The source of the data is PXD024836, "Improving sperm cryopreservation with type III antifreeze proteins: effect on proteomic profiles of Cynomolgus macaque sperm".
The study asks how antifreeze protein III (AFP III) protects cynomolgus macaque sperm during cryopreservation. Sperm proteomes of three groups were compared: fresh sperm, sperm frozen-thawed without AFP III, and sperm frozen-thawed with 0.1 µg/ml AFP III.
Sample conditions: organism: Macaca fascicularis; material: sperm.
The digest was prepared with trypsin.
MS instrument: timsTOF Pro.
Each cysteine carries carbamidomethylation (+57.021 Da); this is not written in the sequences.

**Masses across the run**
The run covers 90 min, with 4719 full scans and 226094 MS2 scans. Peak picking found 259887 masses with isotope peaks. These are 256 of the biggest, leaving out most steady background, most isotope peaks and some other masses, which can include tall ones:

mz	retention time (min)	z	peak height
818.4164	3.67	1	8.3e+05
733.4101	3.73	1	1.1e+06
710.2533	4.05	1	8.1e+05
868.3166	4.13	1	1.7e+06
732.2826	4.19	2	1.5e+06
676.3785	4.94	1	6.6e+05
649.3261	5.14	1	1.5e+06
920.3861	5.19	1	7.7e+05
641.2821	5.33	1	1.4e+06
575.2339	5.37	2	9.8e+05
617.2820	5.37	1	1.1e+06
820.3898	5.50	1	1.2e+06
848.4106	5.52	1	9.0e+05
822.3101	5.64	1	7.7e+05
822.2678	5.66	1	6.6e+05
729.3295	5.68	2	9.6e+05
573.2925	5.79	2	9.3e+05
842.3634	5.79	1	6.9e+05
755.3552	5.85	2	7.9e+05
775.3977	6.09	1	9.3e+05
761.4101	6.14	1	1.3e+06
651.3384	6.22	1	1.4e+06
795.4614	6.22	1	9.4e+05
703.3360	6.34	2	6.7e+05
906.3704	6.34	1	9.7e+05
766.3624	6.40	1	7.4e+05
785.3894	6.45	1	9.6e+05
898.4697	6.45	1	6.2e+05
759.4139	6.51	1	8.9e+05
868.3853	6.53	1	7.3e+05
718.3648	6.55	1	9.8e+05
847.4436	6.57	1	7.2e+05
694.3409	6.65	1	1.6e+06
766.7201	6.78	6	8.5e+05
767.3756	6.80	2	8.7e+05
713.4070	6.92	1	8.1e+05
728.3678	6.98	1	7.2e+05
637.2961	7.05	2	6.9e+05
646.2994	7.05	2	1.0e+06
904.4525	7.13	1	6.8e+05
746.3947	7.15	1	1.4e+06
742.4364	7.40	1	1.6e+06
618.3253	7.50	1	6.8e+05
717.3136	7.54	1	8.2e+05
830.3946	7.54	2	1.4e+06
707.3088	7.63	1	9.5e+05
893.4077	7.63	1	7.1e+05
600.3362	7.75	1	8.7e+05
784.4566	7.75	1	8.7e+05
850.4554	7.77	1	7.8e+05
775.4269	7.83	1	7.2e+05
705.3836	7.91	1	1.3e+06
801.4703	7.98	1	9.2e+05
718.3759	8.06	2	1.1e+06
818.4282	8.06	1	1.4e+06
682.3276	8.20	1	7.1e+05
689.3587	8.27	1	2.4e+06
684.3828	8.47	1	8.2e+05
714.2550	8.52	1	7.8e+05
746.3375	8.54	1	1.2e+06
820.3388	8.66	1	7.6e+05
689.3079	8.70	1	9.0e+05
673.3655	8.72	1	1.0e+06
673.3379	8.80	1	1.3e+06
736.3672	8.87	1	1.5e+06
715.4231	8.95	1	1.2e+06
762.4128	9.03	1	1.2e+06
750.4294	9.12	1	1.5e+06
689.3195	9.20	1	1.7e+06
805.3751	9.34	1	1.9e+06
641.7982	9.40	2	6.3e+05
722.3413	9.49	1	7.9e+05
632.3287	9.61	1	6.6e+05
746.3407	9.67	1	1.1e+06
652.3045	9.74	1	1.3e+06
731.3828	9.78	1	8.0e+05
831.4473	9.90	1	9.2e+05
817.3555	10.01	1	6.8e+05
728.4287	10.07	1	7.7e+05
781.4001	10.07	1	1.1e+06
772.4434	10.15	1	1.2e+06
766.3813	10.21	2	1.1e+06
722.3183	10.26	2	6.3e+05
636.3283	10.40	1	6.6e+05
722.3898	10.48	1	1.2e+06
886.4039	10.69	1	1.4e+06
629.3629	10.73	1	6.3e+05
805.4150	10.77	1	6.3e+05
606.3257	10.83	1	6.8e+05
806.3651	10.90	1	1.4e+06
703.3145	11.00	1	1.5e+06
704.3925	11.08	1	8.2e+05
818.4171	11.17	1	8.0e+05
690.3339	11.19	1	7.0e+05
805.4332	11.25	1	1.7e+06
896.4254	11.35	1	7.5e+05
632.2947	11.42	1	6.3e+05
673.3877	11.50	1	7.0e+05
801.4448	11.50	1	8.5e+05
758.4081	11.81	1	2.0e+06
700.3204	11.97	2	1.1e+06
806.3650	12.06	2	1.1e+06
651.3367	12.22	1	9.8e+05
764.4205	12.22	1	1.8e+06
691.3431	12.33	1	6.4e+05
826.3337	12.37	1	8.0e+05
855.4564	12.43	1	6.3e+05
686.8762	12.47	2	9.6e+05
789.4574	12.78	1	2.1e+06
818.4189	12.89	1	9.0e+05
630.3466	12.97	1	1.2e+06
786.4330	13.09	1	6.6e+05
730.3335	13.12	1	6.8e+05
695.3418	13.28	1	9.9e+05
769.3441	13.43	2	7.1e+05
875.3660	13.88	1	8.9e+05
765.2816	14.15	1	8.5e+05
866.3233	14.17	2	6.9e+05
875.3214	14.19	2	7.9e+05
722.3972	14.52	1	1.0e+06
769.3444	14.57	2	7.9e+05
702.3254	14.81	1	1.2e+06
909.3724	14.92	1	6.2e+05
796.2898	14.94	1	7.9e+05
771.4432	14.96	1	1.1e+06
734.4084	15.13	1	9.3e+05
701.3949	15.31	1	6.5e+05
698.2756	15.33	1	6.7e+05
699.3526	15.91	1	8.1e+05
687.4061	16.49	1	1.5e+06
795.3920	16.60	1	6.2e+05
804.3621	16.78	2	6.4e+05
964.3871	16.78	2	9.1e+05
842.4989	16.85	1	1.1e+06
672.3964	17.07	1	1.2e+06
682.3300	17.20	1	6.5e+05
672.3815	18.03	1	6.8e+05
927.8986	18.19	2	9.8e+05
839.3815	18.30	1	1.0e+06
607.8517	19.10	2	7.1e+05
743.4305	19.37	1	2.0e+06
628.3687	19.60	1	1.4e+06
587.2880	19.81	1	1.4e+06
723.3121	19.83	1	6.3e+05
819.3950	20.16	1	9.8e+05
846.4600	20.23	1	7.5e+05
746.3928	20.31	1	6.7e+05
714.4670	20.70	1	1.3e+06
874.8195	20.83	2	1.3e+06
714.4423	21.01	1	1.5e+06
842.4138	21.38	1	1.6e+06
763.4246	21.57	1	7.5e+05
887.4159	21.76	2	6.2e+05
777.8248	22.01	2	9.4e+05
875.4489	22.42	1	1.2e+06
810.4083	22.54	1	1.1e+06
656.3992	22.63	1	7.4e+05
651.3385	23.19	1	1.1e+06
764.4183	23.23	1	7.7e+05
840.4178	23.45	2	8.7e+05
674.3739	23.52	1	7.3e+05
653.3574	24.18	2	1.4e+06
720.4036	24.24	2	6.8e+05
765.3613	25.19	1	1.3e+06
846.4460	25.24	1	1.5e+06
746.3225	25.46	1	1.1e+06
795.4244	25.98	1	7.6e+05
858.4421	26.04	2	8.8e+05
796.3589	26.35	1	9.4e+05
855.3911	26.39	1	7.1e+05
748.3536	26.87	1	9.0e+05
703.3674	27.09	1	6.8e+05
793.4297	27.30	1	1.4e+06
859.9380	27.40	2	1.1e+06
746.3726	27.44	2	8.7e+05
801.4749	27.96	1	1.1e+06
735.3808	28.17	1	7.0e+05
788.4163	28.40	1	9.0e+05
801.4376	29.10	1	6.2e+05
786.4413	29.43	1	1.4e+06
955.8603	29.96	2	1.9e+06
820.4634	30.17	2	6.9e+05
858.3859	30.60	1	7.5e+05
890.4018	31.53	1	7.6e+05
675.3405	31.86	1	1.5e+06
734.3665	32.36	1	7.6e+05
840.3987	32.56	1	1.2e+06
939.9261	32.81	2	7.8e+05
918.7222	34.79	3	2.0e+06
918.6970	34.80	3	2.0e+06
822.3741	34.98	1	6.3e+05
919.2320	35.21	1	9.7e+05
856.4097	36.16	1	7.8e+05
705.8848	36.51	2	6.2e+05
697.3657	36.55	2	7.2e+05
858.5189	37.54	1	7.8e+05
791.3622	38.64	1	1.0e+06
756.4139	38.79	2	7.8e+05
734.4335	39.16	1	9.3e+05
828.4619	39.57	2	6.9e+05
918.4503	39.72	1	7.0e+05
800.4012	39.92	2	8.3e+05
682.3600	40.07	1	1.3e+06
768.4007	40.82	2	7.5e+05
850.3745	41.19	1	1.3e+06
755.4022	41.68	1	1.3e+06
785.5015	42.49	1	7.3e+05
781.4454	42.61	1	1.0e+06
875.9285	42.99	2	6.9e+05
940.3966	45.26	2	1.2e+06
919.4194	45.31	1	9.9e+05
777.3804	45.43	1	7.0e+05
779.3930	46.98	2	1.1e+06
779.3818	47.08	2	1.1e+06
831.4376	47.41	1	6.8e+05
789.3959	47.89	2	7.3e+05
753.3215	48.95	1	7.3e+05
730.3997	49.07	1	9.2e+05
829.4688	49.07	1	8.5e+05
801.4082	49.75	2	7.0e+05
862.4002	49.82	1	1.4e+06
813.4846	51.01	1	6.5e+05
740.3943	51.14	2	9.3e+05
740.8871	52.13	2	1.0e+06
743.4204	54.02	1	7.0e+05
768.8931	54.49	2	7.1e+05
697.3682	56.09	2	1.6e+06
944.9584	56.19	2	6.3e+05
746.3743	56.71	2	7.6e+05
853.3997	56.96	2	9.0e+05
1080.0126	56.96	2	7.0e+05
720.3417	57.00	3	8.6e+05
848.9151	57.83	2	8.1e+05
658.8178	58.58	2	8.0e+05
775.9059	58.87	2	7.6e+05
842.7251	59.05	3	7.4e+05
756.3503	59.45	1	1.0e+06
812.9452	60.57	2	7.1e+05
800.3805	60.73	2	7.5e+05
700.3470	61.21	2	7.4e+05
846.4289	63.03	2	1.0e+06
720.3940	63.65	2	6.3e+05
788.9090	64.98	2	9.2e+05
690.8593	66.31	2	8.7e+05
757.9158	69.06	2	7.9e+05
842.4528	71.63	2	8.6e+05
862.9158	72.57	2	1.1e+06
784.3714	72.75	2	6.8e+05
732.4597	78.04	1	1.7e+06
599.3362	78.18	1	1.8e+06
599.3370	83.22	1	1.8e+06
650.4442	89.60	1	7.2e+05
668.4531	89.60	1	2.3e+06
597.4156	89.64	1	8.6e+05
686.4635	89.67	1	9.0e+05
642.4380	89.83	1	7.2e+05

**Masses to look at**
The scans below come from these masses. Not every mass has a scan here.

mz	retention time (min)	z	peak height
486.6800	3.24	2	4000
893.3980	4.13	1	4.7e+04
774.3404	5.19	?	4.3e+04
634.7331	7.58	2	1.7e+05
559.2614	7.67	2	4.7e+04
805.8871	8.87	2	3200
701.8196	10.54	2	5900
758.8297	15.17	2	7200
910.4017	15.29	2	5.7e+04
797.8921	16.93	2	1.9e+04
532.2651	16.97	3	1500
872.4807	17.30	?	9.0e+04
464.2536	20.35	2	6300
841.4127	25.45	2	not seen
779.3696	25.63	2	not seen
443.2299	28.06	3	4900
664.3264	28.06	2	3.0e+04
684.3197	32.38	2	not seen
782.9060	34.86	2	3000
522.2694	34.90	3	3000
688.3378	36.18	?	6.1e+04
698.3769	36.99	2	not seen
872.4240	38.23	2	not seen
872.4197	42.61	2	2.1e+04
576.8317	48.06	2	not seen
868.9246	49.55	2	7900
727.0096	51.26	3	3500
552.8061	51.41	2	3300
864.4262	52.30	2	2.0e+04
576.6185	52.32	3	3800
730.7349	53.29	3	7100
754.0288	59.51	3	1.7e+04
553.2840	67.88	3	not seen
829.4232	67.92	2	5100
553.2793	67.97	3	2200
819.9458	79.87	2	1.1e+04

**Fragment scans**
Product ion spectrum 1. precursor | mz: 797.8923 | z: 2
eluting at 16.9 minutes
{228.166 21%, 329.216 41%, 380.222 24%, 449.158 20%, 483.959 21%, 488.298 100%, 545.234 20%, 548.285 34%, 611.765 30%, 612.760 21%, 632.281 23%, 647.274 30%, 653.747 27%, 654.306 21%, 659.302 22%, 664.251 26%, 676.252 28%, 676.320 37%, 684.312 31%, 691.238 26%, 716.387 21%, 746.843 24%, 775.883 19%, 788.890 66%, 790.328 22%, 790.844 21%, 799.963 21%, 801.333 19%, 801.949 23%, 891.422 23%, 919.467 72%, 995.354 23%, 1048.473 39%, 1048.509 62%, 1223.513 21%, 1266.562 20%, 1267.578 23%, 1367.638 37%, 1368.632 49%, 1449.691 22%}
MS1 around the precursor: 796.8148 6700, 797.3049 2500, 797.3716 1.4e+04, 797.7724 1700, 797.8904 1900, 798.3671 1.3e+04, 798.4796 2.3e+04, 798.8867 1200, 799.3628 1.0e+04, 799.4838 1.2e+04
Ion assignments:
488.298  y4
919.467  y8
1048.509  y9 +E
1266.562  y11 +SM
1367.638  y12 +T
684.312  y12²⁺
228.166  b2 +KV
329.216  b3 +T
676.320  b6 +SME
891.422  b8 +SQ
611.765  b11²⁺ +TDD
1449.691  y13-NH3
659.302  b6-NH3
545.234  b10-H2O²⁺
788.890  parent-H2O²⁺
1368.632  y12 isotope
Likeliest peptide: KVTSMESQTDDIIK
Estimated probability: 99%

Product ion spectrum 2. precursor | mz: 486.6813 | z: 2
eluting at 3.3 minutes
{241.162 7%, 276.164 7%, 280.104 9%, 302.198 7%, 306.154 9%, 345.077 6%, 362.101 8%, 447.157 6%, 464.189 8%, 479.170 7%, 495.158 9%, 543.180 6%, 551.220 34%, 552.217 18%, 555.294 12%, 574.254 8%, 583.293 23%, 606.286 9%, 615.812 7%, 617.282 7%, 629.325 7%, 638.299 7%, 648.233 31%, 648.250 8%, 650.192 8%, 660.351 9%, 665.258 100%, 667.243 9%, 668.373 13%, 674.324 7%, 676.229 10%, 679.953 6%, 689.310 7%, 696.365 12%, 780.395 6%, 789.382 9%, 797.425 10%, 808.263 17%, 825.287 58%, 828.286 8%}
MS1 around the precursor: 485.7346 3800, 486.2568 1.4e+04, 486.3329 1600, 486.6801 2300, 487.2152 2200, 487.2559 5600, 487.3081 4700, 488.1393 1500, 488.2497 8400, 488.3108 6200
Ion assignments:
464.189  y3 +CER
551.220  y4 +S
665.258  y5 +N
825.287  y6 +C
447.157  y3-NH3
648.233  y5-NH3
808.263  y6-NH3
Likeliest peptide: FCNSCER
Estimated probability: 98%

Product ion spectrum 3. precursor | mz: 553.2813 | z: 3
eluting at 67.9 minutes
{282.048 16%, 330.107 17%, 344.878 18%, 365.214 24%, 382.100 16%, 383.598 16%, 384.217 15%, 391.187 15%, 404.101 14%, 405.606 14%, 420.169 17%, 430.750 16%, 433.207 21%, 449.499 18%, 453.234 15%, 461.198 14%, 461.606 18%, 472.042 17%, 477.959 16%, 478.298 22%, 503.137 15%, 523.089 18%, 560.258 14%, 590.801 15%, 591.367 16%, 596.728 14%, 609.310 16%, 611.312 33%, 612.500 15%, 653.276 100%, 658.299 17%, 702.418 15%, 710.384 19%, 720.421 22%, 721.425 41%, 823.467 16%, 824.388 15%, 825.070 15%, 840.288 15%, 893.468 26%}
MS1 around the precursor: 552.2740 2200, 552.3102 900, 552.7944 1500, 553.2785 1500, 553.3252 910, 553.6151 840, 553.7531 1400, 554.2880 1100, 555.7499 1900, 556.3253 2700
Ion assignments:
365.214  y3 +FAK
478.298  y4 +L
720.421  y6 +EL
702.418  y6-H2O
609.310  y11-H2O²⁺
461.198  b8-NH3²⁺
Likeliest peptide: KFFDDLGDELLFAK
Estimated probability: 60%
Other contenders: none of these 40%

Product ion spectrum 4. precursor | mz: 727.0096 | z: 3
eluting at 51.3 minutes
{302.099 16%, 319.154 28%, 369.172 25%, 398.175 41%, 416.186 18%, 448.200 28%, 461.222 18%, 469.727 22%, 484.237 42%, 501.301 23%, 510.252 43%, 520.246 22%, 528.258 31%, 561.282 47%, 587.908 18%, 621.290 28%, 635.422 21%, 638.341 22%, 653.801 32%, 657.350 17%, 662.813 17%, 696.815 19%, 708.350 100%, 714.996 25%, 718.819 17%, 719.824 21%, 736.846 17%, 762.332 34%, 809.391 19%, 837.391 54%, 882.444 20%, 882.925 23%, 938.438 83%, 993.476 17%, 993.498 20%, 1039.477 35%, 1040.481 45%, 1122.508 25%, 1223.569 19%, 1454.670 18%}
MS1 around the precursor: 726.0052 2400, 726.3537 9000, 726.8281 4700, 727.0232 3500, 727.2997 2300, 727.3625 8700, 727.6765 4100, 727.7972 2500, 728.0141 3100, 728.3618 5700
Ion assignments:
319.154  y3 +GDK
448.200  y4 +E
561.282  y5 +L
708.350  y6 +F
837.391  y7 +E
938.438  y8 +T
469.727  y8²⁺
1039.477  y9 +T
520.246  y9²⁺
762.332  y13²⁺
882.925  y15²⁺ +LK
302.099  b3 +EGD
528.258  b5 +IL
882.444  b8 +KPE
621.290  b11²⁺ +EET
510.252  b5-H2O
638.341  b6-H2O
993.476  b9-H2O
1122.508  b10-H2O
1223.569  b11-H2O
662.813  b12-H2O²⁺
484.237  int KPEE
1040.481  y9 isotope
Likeliest peptide: EGDILKPEEETTEFLEGDK
Estimated probability: 99%

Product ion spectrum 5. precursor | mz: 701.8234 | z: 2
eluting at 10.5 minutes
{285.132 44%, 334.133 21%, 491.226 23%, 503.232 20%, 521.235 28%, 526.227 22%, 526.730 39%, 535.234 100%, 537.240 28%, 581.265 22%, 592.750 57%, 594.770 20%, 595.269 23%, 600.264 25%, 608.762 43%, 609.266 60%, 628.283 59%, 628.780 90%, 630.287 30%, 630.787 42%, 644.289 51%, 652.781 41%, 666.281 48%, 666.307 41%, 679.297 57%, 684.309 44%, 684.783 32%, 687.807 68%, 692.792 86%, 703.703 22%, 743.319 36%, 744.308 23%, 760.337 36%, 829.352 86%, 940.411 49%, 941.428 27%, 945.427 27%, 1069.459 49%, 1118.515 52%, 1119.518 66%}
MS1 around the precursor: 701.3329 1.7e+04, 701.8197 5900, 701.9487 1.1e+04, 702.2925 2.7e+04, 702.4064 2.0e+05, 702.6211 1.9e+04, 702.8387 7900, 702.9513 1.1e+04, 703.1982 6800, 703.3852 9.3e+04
Ion assignments:
1118.515  y11
285.132  b2 +FH
1119.518  y11 isotope
Likeliest peptide: FHGEEGMGQGVVR
Estimated probability: 35%
Other contenders: none of these 65%

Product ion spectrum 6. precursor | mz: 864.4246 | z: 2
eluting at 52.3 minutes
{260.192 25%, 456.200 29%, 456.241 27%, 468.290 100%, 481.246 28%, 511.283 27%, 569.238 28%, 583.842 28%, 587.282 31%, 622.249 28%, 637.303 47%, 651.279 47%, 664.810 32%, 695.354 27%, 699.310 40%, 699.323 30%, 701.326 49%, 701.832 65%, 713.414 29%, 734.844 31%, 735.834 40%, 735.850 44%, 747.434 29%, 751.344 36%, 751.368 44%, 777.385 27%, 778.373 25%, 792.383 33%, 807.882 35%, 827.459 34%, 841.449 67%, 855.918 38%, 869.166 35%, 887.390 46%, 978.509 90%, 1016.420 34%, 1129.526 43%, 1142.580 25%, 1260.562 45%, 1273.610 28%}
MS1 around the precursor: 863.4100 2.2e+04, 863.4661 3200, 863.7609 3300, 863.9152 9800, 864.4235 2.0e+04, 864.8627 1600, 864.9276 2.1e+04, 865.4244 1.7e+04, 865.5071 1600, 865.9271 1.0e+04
Ion assignments:
260.192  y2 +LK
468.290  y4 +HA
841.449  y7 +EIM
978.509  y8 +H
701.326  y11²⁺ +EMY
807.882  y13²⁺ +NV
456.241  b4
587.282  b5 +M
887.390  b7 +YH
1129.526  b9 +EI
1260.562  b10 +M
699.323  b11²⁺ +H
734.844  b12²⁺ +A
481.246  y8-NH3²⁺
855.918  parent-NH3²⁺
701.832  y11²⁺ isotope
Likeliest peptide: LNVEMYHEIMHALK
Estimated probability: 99%

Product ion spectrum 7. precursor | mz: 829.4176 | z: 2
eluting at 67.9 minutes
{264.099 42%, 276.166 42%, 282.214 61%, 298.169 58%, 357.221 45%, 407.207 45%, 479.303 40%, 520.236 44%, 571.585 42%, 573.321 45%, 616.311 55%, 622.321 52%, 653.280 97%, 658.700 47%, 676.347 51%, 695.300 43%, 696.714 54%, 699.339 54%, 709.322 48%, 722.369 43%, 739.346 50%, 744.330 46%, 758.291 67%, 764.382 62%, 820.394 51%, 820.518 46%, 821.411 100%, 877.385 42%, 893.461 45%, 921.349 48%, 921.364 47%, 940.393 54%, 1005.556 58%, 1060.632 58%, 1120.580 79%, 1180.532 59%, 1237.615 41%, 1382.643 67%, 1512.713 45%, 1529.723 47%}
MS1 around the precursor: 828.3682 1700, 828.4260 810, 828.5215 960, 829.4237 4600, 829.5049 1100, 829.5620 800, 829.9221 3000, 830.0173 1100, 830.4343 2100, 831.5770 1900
Ion assignments:
1005.556  y9
1120.580  y10 +D
1382.643  y12 +FD
1529.723  y13 +F
276.166  b2 +KF
653.280  b5 +FDD
1180.532  b10
1512.713  y13-NH3
820.394  parent-H2O²⁺
Likeliest peptide: KFFDDLGDELLFAK
Estimated probability: 75%
Other contenders: none of these 25%

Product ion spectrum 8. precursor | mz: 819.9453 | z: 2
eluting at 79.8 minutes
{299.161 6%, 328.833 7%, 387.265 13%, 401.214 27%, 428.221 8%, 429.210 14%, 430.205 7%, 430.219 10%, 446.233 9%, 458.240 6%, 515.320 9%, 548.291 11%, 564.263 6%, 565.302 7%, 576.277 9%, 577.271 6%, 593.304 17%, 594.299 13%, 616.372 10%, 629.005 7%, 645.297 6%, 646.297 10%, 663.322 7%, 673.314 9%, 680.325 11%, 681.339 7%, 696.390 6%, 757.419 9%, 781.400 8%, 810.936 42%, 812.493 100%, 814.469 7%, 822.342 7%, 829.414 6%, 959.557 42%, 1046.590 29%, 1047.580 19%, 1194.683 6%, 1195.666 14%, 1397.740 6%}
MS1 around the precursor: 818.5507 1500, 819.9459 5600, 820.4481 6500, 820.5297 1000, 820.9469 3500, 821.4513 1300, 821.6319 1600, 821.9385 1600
Ion assignments:
387.265  y3 +VLR
515.320  y4 +Q
616.372  y5 +T
812.493  y7 +PV
959.557  y8 +F
1046.590  y9 +S
1397.740  y12 +GFF
446.233  b4
593.304  b5 +F
680.325  b6 +S
428.221  b4-H2O
429.210  b4-NH3
576.277  b5-NH3
810.936  parent-H2O²⁺
Likeliest peptide: QLGFFSFPVTQVLR
Estimated probability: 99%

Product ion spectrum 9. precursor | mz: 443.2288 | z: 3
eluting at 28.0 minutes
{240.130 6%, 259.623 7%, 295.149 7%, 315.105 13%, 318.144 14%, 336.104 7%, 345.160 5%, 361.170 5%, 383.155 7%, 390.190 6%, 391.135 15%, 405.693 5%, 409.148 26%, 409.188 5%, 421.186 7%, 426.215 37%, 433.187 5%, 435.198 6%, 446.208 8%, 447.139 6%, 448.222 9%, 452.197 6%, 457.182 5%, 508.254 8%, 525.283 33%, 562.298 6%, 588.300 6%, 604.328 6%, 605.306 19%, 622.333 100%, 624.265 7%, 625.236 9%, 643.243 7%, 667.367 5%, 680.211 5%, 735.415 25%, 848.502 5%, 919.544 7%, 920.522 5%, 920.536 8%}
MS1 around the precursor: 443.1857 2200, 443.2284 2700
Ion assignments:
426.215  y3 +NHR
525.283  y4 +V
622.333  y5 +P
735.415  y6 +L
848.502  y7 +L
919.544  y8 +A
409.148  b3 +FCT
295.149  y2-NH3
409.188  y3-NH3
508.254  y4-NH3
605.306  y5-NH3
391.135  b3-H2O
448.222  int PVNH
Likeliest peptide: FCTALLPVNHR
Estimated probability: 99%

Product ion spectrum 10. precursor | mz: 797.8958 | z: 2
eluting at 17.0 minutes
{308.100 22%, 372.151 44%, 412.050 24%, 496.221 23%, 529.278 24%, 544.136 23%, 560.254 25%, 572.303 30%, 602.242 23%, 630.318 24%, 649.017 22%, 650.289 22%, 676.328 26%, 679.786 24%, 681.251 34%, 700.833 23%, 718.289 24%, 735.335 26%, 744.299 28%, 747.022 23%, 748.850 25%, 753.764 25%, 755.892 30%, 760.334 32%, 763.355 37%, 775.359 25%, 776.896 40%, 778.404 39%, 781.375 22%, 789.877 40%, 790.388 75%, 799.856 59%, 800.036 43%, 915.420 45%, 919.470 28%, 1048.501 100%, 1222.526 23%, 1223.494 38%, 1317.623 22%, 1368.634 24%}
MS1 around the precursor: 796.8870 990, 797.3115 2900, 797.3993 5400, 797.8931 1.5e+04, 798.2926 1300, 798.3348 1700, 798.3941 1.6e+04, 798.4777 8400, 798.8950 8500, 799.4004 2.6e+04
Same precursor as scan 1 and at about the same time. Shared peaks include that scan's b6, y8 and y9.
Ion assignments:
919.470  y8
1048.501  y9 +E
676.328  b6
763.355  b7 +S
1222.526  b11
529.278  b5-H2O
1317.623  b12-H2O
Likeliest peptide: KVTSMESQTDDIIK
Estimated probability: 90%

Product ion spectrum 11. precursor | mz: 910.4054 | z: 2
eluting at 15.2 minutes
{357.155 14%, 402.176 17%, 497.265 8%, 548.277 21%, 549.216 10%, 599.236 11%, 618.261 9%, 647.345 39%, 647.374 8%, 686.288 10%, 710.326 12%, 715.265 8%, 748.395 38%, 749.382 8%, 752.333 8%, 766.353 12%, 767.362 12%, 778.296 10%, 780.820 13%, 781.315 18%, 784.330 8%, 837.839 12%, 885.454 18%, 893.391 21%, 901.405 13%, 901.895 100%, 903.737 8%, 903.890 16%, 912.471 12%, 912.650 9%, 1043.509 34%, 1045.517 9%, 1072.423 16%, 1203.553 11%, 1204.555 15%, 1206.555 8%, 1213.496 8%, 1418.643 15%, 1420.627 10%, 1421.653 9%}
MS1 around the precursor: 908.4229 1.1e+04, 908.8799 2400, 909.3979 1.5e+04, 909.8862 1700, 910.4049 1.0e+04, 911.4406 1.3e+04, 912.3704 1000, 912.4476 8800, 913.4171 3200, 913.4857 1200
Ion assignments:
548.277  y4
647.345  y5 +V
748.395  y6 +T
885.454  y7 +H
1043.509  y9 +GT
1203.553  y10 +C
1418.643  y12 +SQ
402.176  b3 +CQI
1072.423  b9
780.820  b13²⁺
901.405  parent-H2O²⁺
901.895  parent-NH3²⁺
1204.555  y10 isotope
Likeliest peptide: CQISQCGTHTVCQLK
Estimated probability: 99%

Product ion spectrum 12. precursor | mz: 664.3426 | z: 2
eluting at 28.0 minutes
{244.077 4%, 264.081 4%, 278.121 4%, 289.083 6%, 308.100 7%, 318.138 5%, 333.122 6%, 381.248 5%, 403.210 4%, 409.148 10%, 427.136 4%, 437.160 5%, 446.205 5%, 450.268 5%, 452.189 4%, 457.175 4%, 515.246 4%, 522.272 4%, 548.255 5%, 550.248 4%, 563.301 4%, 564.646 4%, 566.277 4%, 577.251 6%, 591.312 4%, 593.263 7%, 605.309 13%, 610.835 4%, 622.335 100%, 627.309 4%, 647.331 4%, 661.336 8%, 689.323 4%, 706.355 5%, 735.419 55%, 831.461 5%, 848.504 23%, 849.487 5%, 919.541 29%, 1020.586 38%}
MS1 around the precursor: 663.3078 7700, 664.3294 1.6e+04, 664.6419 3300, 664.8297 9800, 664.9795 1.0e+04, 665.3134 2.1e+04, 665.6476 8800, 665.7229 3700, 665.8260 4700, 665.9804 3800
The same neutral mass as scan 9, at another charge and at about the same time. Shared peaks include scan 9's b3, y5, y6, y7 and y8.
Ion assignments:
622.335  y5
735.419  y6 +L
848.504  y7 +L
919.541  y8 +A
1020.586  y9 +T
308.100  b2 +FC
409.148  b3 +T
593.263  b5 +AL
706.355  b6 +L
605.309  y5-NH3
831.461  y7-NH3
333.122  int CTA
446.205  int CTAL
Likeliest peptide: FCTALLPVNHR
Estimated probability: 99%

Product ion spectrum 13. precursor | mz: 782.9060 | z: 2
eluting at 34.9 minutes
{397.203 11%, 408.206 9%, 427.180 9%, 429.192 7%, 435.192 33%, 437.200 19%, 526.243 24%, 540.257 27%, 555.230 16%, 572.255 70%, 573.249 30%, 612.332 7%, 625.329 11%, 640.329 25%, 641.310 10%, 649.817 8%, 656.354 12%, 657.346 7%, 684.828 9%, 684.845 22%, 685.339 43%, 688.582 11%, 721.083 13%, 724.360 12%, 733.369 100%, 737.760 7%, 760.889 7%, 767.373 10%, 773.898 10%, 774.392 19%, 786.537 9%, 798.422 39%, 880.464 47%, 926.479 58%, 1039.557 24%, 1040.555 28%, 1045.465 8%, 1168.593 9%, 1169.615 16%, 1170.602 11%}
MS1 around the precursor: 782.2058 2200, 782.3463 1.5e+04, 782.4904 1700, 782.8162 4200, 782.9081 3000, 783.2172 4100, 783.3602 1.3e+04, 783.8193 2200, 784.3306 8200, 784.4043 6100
Ion assignments:
435.192  y3 +MER
572.255  y4 +H
685.339  y5 +I
798.422  y6 +I
926.479  y7 +Q
1039.557  y8 +I
1168.593  y9 +E
684.845  y11²⁺ +AE
733.369  y12²⁺ +P
397.203  b4
526.243  b5 +E
880.464  b8 +IQI
555.230  y4-NH3
640.329  y10-H2O²⁺
724.360  y12-H2O²⁺
773.898  parent-H2O²⁺
774.392  parent-NH3²⁺
427.180  int PAEE
540.257  int PAEEI
1040.555  y8 isotope
Likeliest peptide: VPAEEIQIIHMER
Estimated probability: 99%

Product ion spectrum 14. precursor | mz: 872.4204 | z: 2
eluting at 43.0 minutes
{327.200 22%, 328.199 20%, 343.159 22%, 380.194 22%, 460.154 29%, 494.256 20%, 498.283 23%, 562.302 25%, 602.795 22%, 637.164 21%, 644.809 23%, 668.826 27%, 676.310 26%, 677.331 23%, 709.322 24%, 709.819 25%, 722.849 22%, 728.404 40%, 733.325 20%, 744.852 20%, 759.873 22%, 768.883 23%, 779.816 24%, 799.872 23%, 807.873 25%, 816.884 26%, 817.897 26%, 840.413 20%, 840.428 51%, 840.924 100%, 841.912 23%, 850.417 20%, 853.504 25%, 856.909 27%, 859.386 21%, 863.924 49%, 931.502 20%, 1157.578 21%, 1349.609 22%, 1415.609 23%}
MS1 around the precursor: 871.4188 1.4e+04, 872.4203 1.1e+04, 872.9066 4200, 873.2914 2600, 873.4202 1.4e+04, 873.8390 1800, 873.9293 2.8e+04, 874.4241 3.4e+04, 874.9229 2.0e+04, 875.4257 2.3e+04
Ion assignments:
728.404  y6
1157.578  y9 +YHE
644.809  y10²⁺ +M
709.322  y11²⁺ +E
327.200  b3 +LNV
840.428  y7-NH3
677.331  y11-CH4SO²⁺
733.325  b6-NH3
863.924  parent-NH3²⁺
343.159  int NVE
709.819  y11²⁺ isotope
Likeliest peptide: LNVEMYHEIM(+15.99)HALK
Estimated probability: 35%
Other contenders: none of these 65%

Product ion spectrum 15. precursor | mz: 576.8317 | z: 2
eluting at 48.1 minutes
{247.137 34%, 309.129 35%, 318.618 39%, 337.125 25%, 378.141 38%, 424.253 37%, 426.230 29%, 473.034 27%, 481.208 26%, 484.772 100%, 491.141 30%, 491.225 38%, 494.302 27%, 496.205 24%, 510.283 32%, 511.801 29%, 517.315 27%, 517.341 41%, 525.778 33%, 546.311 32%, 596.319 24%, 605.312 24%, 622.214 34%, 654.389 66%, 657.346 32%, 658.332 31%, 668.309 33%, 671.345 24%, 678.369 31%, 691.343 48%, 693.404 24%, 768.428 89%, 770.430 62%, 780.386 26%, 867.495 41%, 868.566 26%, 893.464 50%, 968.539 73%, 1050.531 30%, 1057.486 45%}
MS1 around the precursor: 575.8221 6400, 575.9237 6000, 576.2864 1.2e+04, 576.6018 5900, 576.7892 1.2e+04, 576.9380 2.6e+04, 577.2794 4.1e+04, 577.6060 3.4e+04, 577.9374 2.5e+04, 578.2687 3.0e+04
Ion assignments:
517.341  y5
654.389  y6 +H
768.428  y7 +N
867.495  y8 +V
968.539  y9 +T
484.772  y9²⁺
780.386  b8
893.464  b9 +I
309.129  int NHG
Likeliest peptide: LATVNHGSIIK
Estimated probability: 99%

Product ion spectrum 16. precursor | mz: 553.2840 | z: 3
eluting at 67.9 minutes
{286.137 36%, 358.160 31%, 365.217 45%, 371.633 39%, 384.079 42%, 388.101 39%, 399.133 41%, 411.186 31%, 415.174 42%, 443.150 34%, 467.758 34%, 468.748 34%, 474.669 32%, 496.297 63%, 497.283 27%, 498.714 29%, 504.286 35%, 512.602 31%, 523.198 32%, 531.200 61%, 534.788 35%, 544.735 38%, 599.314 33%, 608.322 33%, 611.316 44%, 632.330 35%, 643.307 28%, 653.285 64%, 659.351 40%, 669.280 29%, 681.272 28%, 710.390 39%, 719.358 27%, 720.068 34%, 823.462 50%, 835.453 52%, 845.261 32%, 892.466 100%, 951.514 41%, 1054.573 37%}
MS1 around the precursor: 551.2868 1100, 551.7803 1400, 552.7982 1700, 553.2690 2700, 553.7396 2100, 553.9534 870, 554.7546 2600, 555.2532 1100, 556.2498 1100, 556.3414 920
Ion assignments:
365.217  y3 +FAK
835.453  y7
892.466  y8 +G
653.285  b5
Likeliest peptide: KFFDDLGDELLFAK
Estimated probability: 65%
Other contenders: none of these 35%

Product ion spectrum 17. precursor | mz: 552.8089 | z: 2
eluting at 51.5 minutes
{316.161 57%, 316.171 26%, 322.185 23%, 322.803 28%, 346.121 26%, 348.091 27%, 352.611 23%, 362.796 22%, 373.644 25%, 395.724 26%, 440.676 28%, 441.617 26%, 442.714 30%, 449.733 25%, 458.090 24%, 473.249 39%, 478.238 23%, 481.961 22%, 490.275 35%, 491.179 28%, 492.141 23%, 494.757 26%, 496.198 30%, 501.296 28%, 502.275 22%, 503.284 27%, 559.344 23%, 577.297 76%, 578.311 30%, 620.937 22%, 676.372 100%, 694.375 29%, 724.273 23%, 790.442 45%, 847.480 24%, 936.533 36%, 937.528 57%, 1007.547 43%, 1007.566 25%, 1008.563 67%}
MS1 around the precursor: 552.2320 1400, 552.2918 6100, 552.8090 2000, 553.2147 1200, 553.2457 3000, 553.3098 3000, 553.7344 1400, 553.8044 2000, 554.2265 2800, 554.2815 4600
Ion assignments:
322.185  y2 +FR
490.275  y4 +PA
577.297  y5 +S
676.372  y6 +V
936.533  y8 +FL
1007.566  y9 +A
316.161  b3 +PAF
473.249  y4-NH3
694.375  b7-H2O
Likeliest peptide: PAFLVSPAFR
Estimated probability: 99%

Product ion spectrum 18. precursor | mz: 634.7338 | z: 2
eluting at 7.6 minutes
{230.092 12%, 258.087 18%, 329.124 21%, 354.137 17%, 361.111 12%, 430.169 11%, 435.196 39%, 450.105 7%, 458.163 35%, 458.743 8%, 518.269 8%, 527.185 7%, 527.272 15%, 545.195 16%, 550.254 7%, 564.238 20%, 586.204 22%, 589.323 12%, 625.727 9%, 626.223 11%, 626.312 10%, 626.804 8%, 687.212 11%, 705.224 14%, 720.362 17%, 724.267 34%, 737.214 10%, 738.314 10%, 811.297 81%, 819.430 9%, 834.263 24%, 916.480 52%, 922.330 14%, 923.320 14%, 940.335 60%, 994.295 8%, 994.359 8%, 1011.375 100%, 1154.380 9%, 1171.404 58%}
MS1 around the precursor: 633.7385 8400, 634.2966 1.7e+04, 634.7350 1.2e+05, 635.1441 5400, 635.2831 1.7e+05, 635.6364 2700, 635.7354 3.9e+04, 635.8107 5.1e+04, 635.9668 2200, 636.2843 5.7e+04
Ion assignments:
435.196  y3 +CQK
564.238  y4 +E
724.267  y5 +C
811.297  y6 +S
940.335  y7 +E
1011.375  y8 +A
1171.404  y9 +C
586.204  y9²⁺
258.087  b2 +PC
329.124  b3 +A
458.163  b4 +E
545.195  b5 +S
705.224  b6 +C
834.263  b7 +E
994.295  b8 +C
922.330  y7-H2O
923.320  y7-NH3
1154.380  y9-NH3
527.185  b5-H2O
687.212  b6-H2O
230.092  a2
430.169  a4
625.727  parent-H2O²⁺
626.223  parent-NH3²⁺
361.111  int CAE
450.105  int CEC
Likeliest peptide: PCAESCECQK
Estimated probability: 99%

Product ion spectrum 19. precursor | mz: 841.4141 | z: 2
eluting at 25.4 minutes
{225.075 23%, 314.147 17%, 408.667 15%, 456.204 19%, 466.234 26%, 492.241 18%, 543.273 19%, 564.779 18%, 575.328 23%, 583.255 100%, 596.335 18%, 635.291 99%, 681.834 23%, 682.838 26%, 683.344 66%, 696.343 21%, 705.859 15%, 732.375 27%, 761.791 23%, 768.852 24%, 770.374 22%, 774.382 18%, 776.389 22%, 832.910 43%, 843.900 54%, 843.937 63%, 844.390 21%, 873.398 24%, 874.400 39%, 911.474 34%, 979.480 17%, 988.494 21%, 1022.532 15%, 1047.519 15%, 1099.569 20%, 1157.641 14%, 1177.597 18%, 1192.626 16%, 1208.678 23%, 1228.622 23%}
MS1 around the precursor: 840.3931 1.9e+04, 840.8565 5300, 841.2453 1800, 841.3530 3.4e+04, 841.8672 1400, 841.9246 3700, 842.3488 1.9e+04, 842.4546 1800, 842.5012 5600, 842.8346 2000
Ion assignments:
635.291  y5
873.398  y7 +TH
1099.569  y9 +II
682.838  y11²⁺ +HQ
732.375  y12²⁺ +V
583.255  b5
696.343  b6 +I
1047.519  b9 +ITH
832.910  parent-NH3²⁺
Likeliest peptide: MSVHQIITHPDFEK
Estimated probability: 90%

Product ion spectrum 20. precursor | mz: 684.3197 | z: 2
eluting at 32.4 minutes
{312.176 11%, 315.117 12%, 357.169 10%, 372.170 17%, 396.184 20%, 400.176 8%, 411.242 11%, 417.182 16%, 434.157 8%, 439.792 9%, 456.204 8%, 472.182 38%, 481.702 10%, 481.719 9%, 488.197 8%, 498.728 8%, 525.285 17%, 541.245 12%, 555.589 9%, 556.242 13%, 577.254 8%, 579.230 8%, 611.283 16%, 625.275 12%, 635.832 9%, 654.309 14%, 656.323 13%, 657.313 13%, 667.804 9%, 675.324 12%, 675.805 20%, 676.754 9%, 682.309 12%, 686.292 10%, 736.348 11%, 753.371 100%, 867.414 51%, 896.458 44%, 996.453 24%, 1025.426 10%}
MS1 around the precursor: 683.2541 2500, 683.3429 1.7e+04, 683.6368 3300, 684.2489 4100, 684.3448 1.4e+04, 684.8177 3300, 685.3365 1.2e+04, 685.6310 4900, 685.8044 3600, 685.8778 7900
Ion assignments:
312.176  y2 +HR
411.242  y3 +V
525.285  y4 +N
656.323  y5 +M
753.371  y6 +P
867.414  y7 +N
996.453  y8 +E
498.728  y8²⁺
372.170  b3 +EEL
736.348  y6-NH3
611.283  y10-NH3²⁺
675.324  parent-H2O²⁺
675.805  parent-NH3²⁺
472.182  int ENPM
Likeliest peptide: EELENPMNVHR
Estimated probability: 99%

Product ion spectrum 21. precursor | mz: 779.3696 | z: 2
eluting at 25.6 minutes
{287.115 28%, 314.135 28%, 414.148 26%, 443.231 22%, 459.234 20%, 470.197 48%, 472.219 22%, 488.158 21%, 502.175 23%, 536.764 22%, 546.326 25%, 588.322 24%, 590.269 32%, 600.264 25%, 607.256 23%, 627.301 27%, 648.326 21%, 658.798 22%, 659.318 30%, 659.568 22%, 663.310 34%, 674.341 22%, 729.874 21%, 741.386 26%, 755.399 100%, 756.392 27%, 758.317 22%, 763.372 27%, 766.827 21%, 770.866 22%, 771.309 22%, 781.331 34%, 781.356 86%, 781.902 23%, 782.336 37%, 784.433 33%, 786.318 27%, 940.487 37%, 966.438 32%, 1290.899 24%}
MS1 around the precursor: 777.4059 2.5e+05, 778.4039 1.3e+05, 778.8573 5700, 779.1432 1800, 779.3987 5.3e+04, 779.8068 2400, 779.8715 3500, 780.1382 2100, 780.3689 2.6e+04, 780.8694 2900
Ion assignments:
755.399  y9
940.487  y12 +GGA
658.798  y15²⁺ +MNM
600.264  b6-H2O
786.318  b9-NH3
770.866  parent-NH3²⁺
Likeliest peptide: ALGMNMGGAPAGPAGTGK
Estimated probability: 60%
Other contenders: none of these 40%

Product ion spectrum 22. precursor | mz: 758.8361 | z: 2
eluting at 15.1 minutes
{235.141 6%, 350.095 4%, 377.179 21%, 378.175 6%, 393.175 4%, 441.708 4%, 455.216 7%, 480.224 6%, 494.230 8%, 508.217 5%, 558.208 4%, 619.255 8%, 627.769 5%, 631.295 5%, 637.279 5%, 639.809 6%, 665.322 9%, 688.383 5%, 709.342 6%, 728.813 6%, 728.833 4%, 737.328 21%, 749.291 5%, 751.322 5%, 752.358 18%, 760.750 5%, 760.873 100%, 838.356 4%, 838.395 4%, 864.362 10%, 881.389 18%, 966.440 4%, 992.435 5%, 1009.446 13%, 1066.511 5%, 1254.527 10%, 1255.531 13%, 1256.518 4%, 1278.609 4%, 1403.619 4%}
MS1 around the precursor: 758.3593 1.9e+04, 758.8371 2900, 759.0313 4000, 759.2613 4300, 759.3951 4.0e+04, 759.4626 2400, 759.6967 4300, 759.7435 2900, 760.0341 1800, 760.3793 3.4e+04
Ion assignments:
393.175  y3 +DMK
494.230  y4 +T
665.322  y5 +K(+43.01)
752.358  y6 +S
881.389  y7 +E
1009.446  y8 +Q
1254.527  y10 +NM
627.769  y10²⁺
377.179  b3 +YVN
508.217  b4 +M
864.362  y7-NH3
992.435  y8-NH3
619.255  b5-NH3
235.141  a2
480.224  a4
1255.531  y10 isotope
Likeliest peptide: YVNMQESK(+43.01)TDMK
Estimated probability: 90%

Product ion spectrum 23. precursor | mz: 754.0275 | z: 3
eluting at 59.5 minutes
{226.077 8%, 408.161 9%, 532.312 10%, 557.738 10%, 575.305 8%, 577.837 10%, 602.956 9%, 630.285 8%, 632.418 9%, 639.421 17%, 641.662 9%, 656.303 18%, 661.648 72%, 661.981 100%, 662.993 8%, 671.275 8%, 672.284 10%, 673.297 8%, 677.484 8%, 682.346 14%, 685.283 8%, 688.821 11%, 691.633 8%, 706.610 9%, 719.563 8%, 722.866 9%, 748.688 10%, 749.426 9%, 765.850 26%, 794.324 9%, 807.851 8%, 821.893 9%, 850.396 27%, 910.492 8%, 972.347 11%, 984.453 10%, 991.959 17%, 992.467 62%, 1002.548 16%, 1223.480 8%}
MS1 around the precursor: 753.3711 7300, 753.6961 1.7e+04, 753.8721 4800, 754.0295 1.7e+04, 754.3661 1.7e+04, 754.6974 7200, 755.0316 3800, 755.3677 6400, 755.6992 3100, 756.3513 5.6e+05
Ion assignments:
821.893  y14²⁺
850.396  y15²⁺ +G
991.959  y17²⁺ +PW
661.648  y17³⁺
661.981  y17³⁺ isotope
992.467  y17²⁺ isotope
Likeliest peptide: LYPWGIVEVENPGHCDFVK selected as M+1
Estimated probability: 40%
Other contenders: none of these 60%

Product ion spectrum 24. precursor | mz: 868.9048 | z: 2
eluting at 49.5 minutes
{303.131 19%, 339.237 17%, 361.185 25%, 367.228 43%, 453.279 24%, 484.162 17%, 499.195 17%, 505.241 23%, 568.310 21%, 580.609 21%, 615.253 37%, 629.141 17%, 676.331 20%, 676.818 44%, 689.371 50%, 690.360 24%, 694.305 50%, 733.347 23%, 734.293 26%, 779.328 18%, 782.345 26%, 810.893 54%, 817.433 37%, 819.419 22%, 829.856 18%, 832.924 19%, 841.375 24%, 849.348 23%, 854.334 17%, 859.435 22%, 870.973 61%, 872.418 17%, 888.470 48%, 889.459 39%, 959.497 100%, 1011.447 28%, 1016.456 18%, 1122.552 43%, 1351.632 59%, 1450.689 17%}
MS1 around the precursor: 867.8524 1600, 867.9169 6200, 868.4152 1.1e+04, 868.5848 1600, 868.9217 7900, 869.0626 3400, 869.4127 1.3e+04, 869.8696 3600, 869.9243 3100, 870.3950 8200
Ion assignments:
505.241  y4
689.371  y6 +AL
817.433  y7 +Q
888.470  y8 +A
959.497  y9 +A
1122.552  y10 +Y
615.253  b5
849.348  b7 +YA
484.162  b4-H2O
Likeliest peptide: EDEQLYAAQALGCLR
Estimated probability: 90%

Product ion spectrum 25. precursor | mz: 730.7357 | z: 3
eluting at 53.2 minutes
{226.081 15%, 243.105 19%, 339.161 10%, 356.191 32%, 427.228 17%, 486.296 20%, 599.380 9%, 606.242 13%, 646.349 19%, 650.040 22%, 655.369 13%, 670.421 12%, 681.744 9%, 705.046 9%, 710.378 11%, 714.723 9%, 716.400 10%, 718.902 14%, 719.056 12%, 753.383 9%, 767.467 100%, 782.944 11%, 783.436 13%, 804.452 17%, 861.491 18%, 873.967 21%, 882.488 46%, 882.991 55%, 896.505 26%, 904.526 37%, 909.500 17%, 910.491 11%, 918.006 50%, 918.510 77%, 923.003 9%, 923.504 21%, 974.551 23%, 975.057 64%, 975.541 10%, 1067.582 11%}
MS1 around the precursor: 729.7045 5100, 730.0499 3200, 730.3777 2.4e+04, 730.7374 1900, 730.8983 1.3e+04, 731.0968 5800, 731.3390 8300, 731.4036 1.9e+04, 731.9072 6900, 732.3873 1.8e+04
Ion assignments:
486.296  y4
599.380  y5 +L
670.421  y6 +A
767.467  y7 +P
904.526  y8 +H
1067.582  y9 +Y
718.902  y12²⁺ +QQL
804.452  y13²⁺ +K(+43.01)
918.006  y16²⁺ +AGV
974.551  y17²⁺ +L
650.040  y17³⁺
243.105  b2 +NQ
356.191  b3 +L
427.228  b4 +A
882.488  b8
646.349  y11-NH3²⁺
710.378  y12-NH3²⁺
873.967  y15-NH3²⁺
909.500  y16-NH3²⁺
226.081  b2-NH3
339.161  b3-NH3
918.510  y16²⁺ isotope
Likeliest peptide: NQLAGVK(+43.01)QQLYHPALPTLR
Estimated probability: 85%
Other contenders: none of these 15%

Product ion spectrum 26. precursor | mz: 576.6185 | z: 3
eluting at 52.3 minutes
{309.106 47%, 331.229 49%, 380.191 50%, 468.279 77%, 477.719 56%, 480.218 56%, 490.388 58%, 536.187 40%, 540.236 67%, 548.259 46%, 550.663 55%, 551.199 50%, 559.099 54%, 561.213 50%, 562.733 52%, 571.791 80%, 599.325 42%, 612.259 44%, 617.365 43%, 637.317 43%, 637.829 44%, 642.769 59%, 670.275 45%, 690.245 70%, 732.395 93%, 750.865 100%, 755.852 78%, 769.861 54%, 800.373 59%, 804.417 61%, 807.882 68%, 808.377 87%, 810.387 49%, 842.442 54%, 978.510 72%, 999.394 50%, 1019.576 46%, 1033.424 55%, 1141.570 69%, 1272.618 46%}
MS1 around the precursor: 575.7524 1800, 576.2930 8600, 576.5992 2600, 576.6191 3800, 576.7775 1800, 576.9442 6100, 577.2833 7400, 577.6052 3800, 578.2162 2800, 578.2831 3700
Ion assignments:
331.229  y3 +ALK
599.325  y5 +MH
978.510  y8 +HEI
1141.570  y9 +Y
1272.618  y10 +M
750.865  y12²⁺ +VE
807.882  y13²⁺ +N
808.377  y13²⁺ isotope
Likeliest peptide: LNVEMYHEIMHALK
Estimated probability: 99%

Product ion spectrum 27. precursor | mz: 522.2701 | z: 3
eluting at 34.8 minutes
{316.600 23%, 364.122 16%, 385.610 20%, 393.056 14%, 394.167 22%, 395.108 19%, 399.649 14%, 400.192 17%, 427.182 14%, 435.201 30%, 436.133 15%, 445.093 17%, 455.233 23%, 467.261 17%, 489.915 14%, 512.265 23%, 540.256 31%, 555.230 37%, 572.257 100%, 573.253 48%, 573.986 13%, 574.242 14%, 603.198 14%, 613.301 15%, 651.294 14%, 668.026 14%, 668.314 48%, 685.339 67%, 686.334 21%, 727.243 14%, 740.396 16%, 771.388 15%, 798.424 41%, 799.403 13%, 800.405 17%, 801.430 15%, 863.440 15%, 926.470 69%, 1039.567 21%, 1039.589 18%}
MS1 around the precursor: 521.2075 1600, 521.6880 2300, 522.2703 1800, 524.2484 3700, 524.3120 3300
Same neutral mass as scan 13, in a different charge state and at about the same time. The peaks in common include that scan's y3, y4, y5, y6, y7 and y8.
Ion assignments:
435.201  y3 +MER
572.257  y4 +H
685.339  y5 +I
798.424  y6 +I
926.470  y7 +Q
1039.567  y8 +I
555.230  y4-NH3
668.314  y5-NH3
455.233  y7-NH3²⁺
863.440  b8-NH3
427.182  int PAEE
Likeliest peptide: VPAEEIQIIHMER
Estimated probability: 99%

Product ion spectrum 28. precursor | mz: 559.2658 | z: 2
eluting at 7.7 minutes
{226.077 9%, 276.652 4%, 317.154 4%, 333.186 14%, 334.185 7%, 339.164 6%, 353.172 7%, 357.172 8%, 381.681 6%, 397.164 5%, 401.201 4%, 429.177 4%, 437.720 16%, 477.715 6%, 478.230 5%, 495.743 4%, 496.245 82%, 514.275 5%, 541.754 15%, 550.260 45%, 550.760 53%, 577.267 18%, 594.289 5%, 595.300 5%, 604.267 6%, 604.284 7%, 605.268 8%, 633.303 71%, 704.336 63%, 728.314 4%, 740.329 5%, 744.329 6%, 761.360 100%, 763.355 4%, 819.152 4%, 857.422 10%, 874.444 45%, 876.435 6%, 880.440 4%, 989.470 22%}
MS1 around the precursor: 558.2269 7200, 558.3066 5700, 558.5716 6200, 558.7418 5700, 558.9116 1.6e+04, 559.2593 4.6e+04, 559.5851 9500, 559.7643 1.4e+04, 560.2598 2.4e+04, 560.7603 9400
Ion assignments:
333.186  y3 +SAR
496.245  y4 +Y
633.303  y5 +H
317.154  y5²⁺
704.336  y6 +A
761.360  y7 +G
874.444  y8 +L
437.720  y8²⁺
989.470  y9 +D
357.172  b3 +QDL
478.230  y4-H2O
744.329  y7-NH3
857.422  y8-NH3
226.077  b2-H2O
339.164  b3-H2O
397.164  b4-NH3
604.284  b6-H2O
605.268  b6-NH3
550.260  parent-H2O²⁺
550.760  parent-NH3²⁺
Likeliest peptide: QDLGAHYSAR
Estimated probability: 99%

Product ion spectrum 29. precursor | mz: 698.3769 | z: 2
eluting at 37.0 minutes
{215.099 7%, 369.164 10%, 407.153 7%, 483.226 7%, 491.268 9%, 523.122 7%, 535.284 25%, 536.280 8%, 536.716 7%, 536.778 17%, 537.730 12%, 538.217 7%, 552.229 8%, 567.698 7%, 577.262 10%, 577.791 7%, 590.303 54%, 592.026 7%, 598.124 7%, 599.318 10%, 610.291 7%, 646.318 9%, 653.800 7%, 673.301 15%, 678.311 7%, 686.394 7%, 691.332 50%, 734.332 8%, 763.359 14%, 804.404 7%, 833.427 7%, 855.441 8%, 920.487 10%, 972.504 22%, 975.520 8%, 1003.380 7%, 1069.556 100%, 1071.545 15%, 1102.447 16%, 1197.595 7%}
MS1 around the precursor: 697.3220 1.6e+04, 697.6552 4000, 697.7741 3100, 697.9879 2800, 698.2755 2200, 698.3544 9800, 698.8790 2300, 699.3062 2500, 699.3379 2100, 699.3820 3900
Ion assignments:
691.332  y5
804.404  y6 +L
972.504  y8 +PA
1069.556  y9 +P
535.284  y9²⁺
1197.595  y10 +Q
599.318  y10²⁺
590.303  y10-H2O²⁺
Likeliest peptide: VVQPPALWQTEK
Estimated probability: 85%
Other contenders: none of these 15%

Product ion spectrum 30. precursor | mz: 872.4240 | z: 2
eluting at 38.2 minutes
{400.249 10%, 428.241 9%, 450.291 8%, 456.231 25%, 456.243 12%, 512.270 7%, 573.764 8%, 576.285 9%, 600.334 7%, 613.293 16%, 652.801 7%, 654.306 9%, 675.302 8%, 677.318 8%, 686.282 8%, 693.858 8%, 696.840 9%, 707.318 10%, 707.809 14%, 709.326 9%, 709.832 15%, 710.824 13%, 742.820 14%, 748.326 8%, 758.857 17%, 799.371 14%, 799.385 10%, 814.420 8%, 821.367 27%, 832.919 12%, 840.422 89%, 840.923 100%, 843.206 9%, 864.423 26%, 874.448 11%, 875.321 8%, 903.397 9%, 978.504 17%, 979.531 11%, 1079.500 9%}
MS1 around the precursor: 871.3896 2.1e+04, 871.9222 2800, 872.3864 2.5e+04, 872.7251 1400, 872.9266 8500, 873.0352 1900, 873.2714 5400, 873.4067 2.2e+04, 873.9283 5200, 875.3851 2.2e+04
Compared with scan 6, this peptide measures about 16.00 Da heavier. The peaks in common include scan 6's b4 and y8. Shifted by that mass, divided by the ion's charge: that scan's b7 to 903.397, b11²⁺ to 707.318, y11²⁺ to 709.326.
Ion assignments:
978.504  y8
709.326  y11²⁺ +EM(+15.99)Y
758.857  y12²⁺ +V
456.243  b4
903.397  b7 +M(+15.99)YH
707.318  b11²⁺
742.820  b12²⁺ +A
799.385  b13²⁺ +L
748.326  b6-H2O
840.422  parent-CH4SO²⁺
840.923  parent-CH4SO²⁺ isotope
Likeliest peptide: LNVEM(+15.99)YHEIMHALK
Estimated probability: 90%

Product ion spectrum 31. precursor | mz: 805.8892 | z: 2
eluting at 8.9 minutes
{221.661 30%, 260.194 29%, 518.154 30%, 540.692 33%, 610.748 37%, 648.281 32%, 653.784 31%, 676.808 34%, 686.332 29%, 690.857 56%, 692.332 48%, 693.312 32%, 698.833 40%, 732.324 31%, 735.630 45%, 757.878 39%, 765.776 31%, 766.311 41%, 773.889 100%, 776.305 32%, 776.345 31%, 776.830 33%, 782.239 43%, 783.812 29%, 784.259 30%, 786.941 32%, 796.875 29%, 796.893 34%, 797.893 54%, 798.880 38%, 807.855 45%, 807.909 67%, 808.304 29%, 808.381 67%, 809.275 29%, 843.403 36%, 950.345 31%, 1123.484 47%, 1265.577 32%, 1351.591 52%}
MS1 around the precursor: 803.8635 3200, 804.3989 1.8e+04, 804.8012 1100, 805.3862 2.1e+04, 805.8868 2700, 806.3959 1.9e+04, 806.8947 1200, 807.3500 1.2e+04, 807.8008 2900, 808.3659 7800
Ion assignments:
260.194  y2 +IK
692.332  b6
1123.484  b10
1351.591  b12 +DI
1265.577  y11-NH3
610.748  b11-H2O²⁺
796.893  parent-H2O²⁺
Likeliest peptide: KVTSM(+15.99)ESQTDDIIK
Estimated probability: 60%
Other contenders: none of these 40%

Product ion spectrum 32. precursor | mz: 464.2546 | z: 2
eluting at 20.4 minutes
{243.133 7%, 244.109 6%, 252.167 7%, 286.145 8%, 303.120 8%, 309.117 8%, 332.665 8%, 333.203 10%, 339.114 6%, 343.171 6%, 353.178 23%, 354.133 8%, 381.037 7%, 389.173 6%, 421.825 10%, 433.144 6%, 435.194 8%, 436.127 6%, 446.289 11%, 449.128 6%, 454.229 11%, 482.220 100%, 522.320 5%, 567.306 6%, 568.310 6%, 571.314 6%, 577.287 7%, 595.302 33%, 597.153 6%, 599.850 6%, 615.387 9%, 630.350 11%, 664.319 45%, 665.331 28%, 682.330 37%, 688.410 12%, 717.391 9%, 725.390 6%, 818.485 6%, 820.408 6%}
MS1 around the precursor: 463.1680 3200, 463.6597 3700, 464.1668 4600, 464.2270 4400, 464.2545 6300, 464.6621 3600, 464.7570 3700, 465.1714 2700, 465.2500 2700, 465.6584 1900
Ion assignments:
333.203  y3 +SVK
446.289  y4 +L
688.410  y6 +LE
353.178  b3 +QE(-18.01)L
482.220  b4 +E
595.302  b5 +L
682.330  b6 +S
577.287  b5-H2O
664.319  b6-H2O
567.306  a5
Likeliest peptide: QE(-18.01)LELSVK
Estimated probability: 75%
Other contenders: QELE(-18.01)LSVK 5%; none of these 20%
Positional isomers that this scan does not fully resolve.

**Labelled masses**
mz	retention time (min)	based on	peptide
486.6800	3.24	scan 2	FCNSCER
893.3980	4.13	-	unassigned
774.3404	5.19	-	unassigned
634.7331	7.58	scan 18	PCAESCECQK
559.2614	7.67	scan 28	QDLGAHYSAR
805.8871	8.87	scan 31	KVTSM(+15.99)ESQTDDIIK (uncertain)
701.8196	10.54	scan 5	FHGEEGMGQGVVR (only a guess)
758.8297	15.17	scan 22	YVNMQESK(+43.01)TDMK
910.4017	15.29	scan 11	CQISQCGTHTVCQLK
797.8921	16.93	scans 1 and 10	KVTSMESQTDDIIK
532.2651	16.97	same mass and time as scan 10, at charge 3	KVTSMESQTDDIIK
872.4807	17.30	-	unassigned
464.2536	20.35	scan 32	QE(-18.01)LELSVK (uncertain)
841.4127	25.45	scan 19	MSVHQIITHPDFEK
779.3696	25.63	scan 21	ALGMNMGGAPAGPAGTGK (uncertain)
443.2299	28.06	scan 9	FCTALLPVNHR
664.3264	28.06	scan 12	FCTALLPVNHR
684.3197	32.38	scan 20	EELENPMNVHR
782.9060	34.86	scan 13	VPAEEIQIIHMER
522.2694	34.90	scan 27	VPAEEIQIIHMER
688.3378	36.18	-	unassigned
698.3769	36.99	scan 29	VVQPPALWQTEK
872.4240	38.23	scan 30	LNVEM(+15.99)YHEIMHALK
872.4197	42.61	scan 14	LNVEMYHEIM(+15.99)HALK (only a guess)
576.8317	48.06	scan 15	LATVNHGSIIK
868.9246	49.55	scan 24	EDEQLYAAQALGCLR
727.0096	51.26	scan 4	EGDILKPEEETTEFLEGDK
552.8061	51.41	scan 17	PAFLVSPAFR
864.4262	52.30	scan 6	LNVEMYHEIMHALK
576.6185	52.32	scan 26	LNVEMYHEIMHALK
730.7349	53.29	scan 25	NQLAGVK(+43.01)QQLYHPALPTLR
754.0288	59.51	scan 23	LYPWGIVEVENPGHCDFVK selected as M+1 (only a guess)
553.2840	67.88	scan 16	KFFDDLGDELLFAK (uncertain)
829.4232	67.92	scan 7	KFFDDLGDELLFAK (uncertain)
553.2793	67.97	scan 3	KFFDDLGDELLFAK (uncertain)
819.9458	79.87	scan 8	QLGFFSFPVTQVLR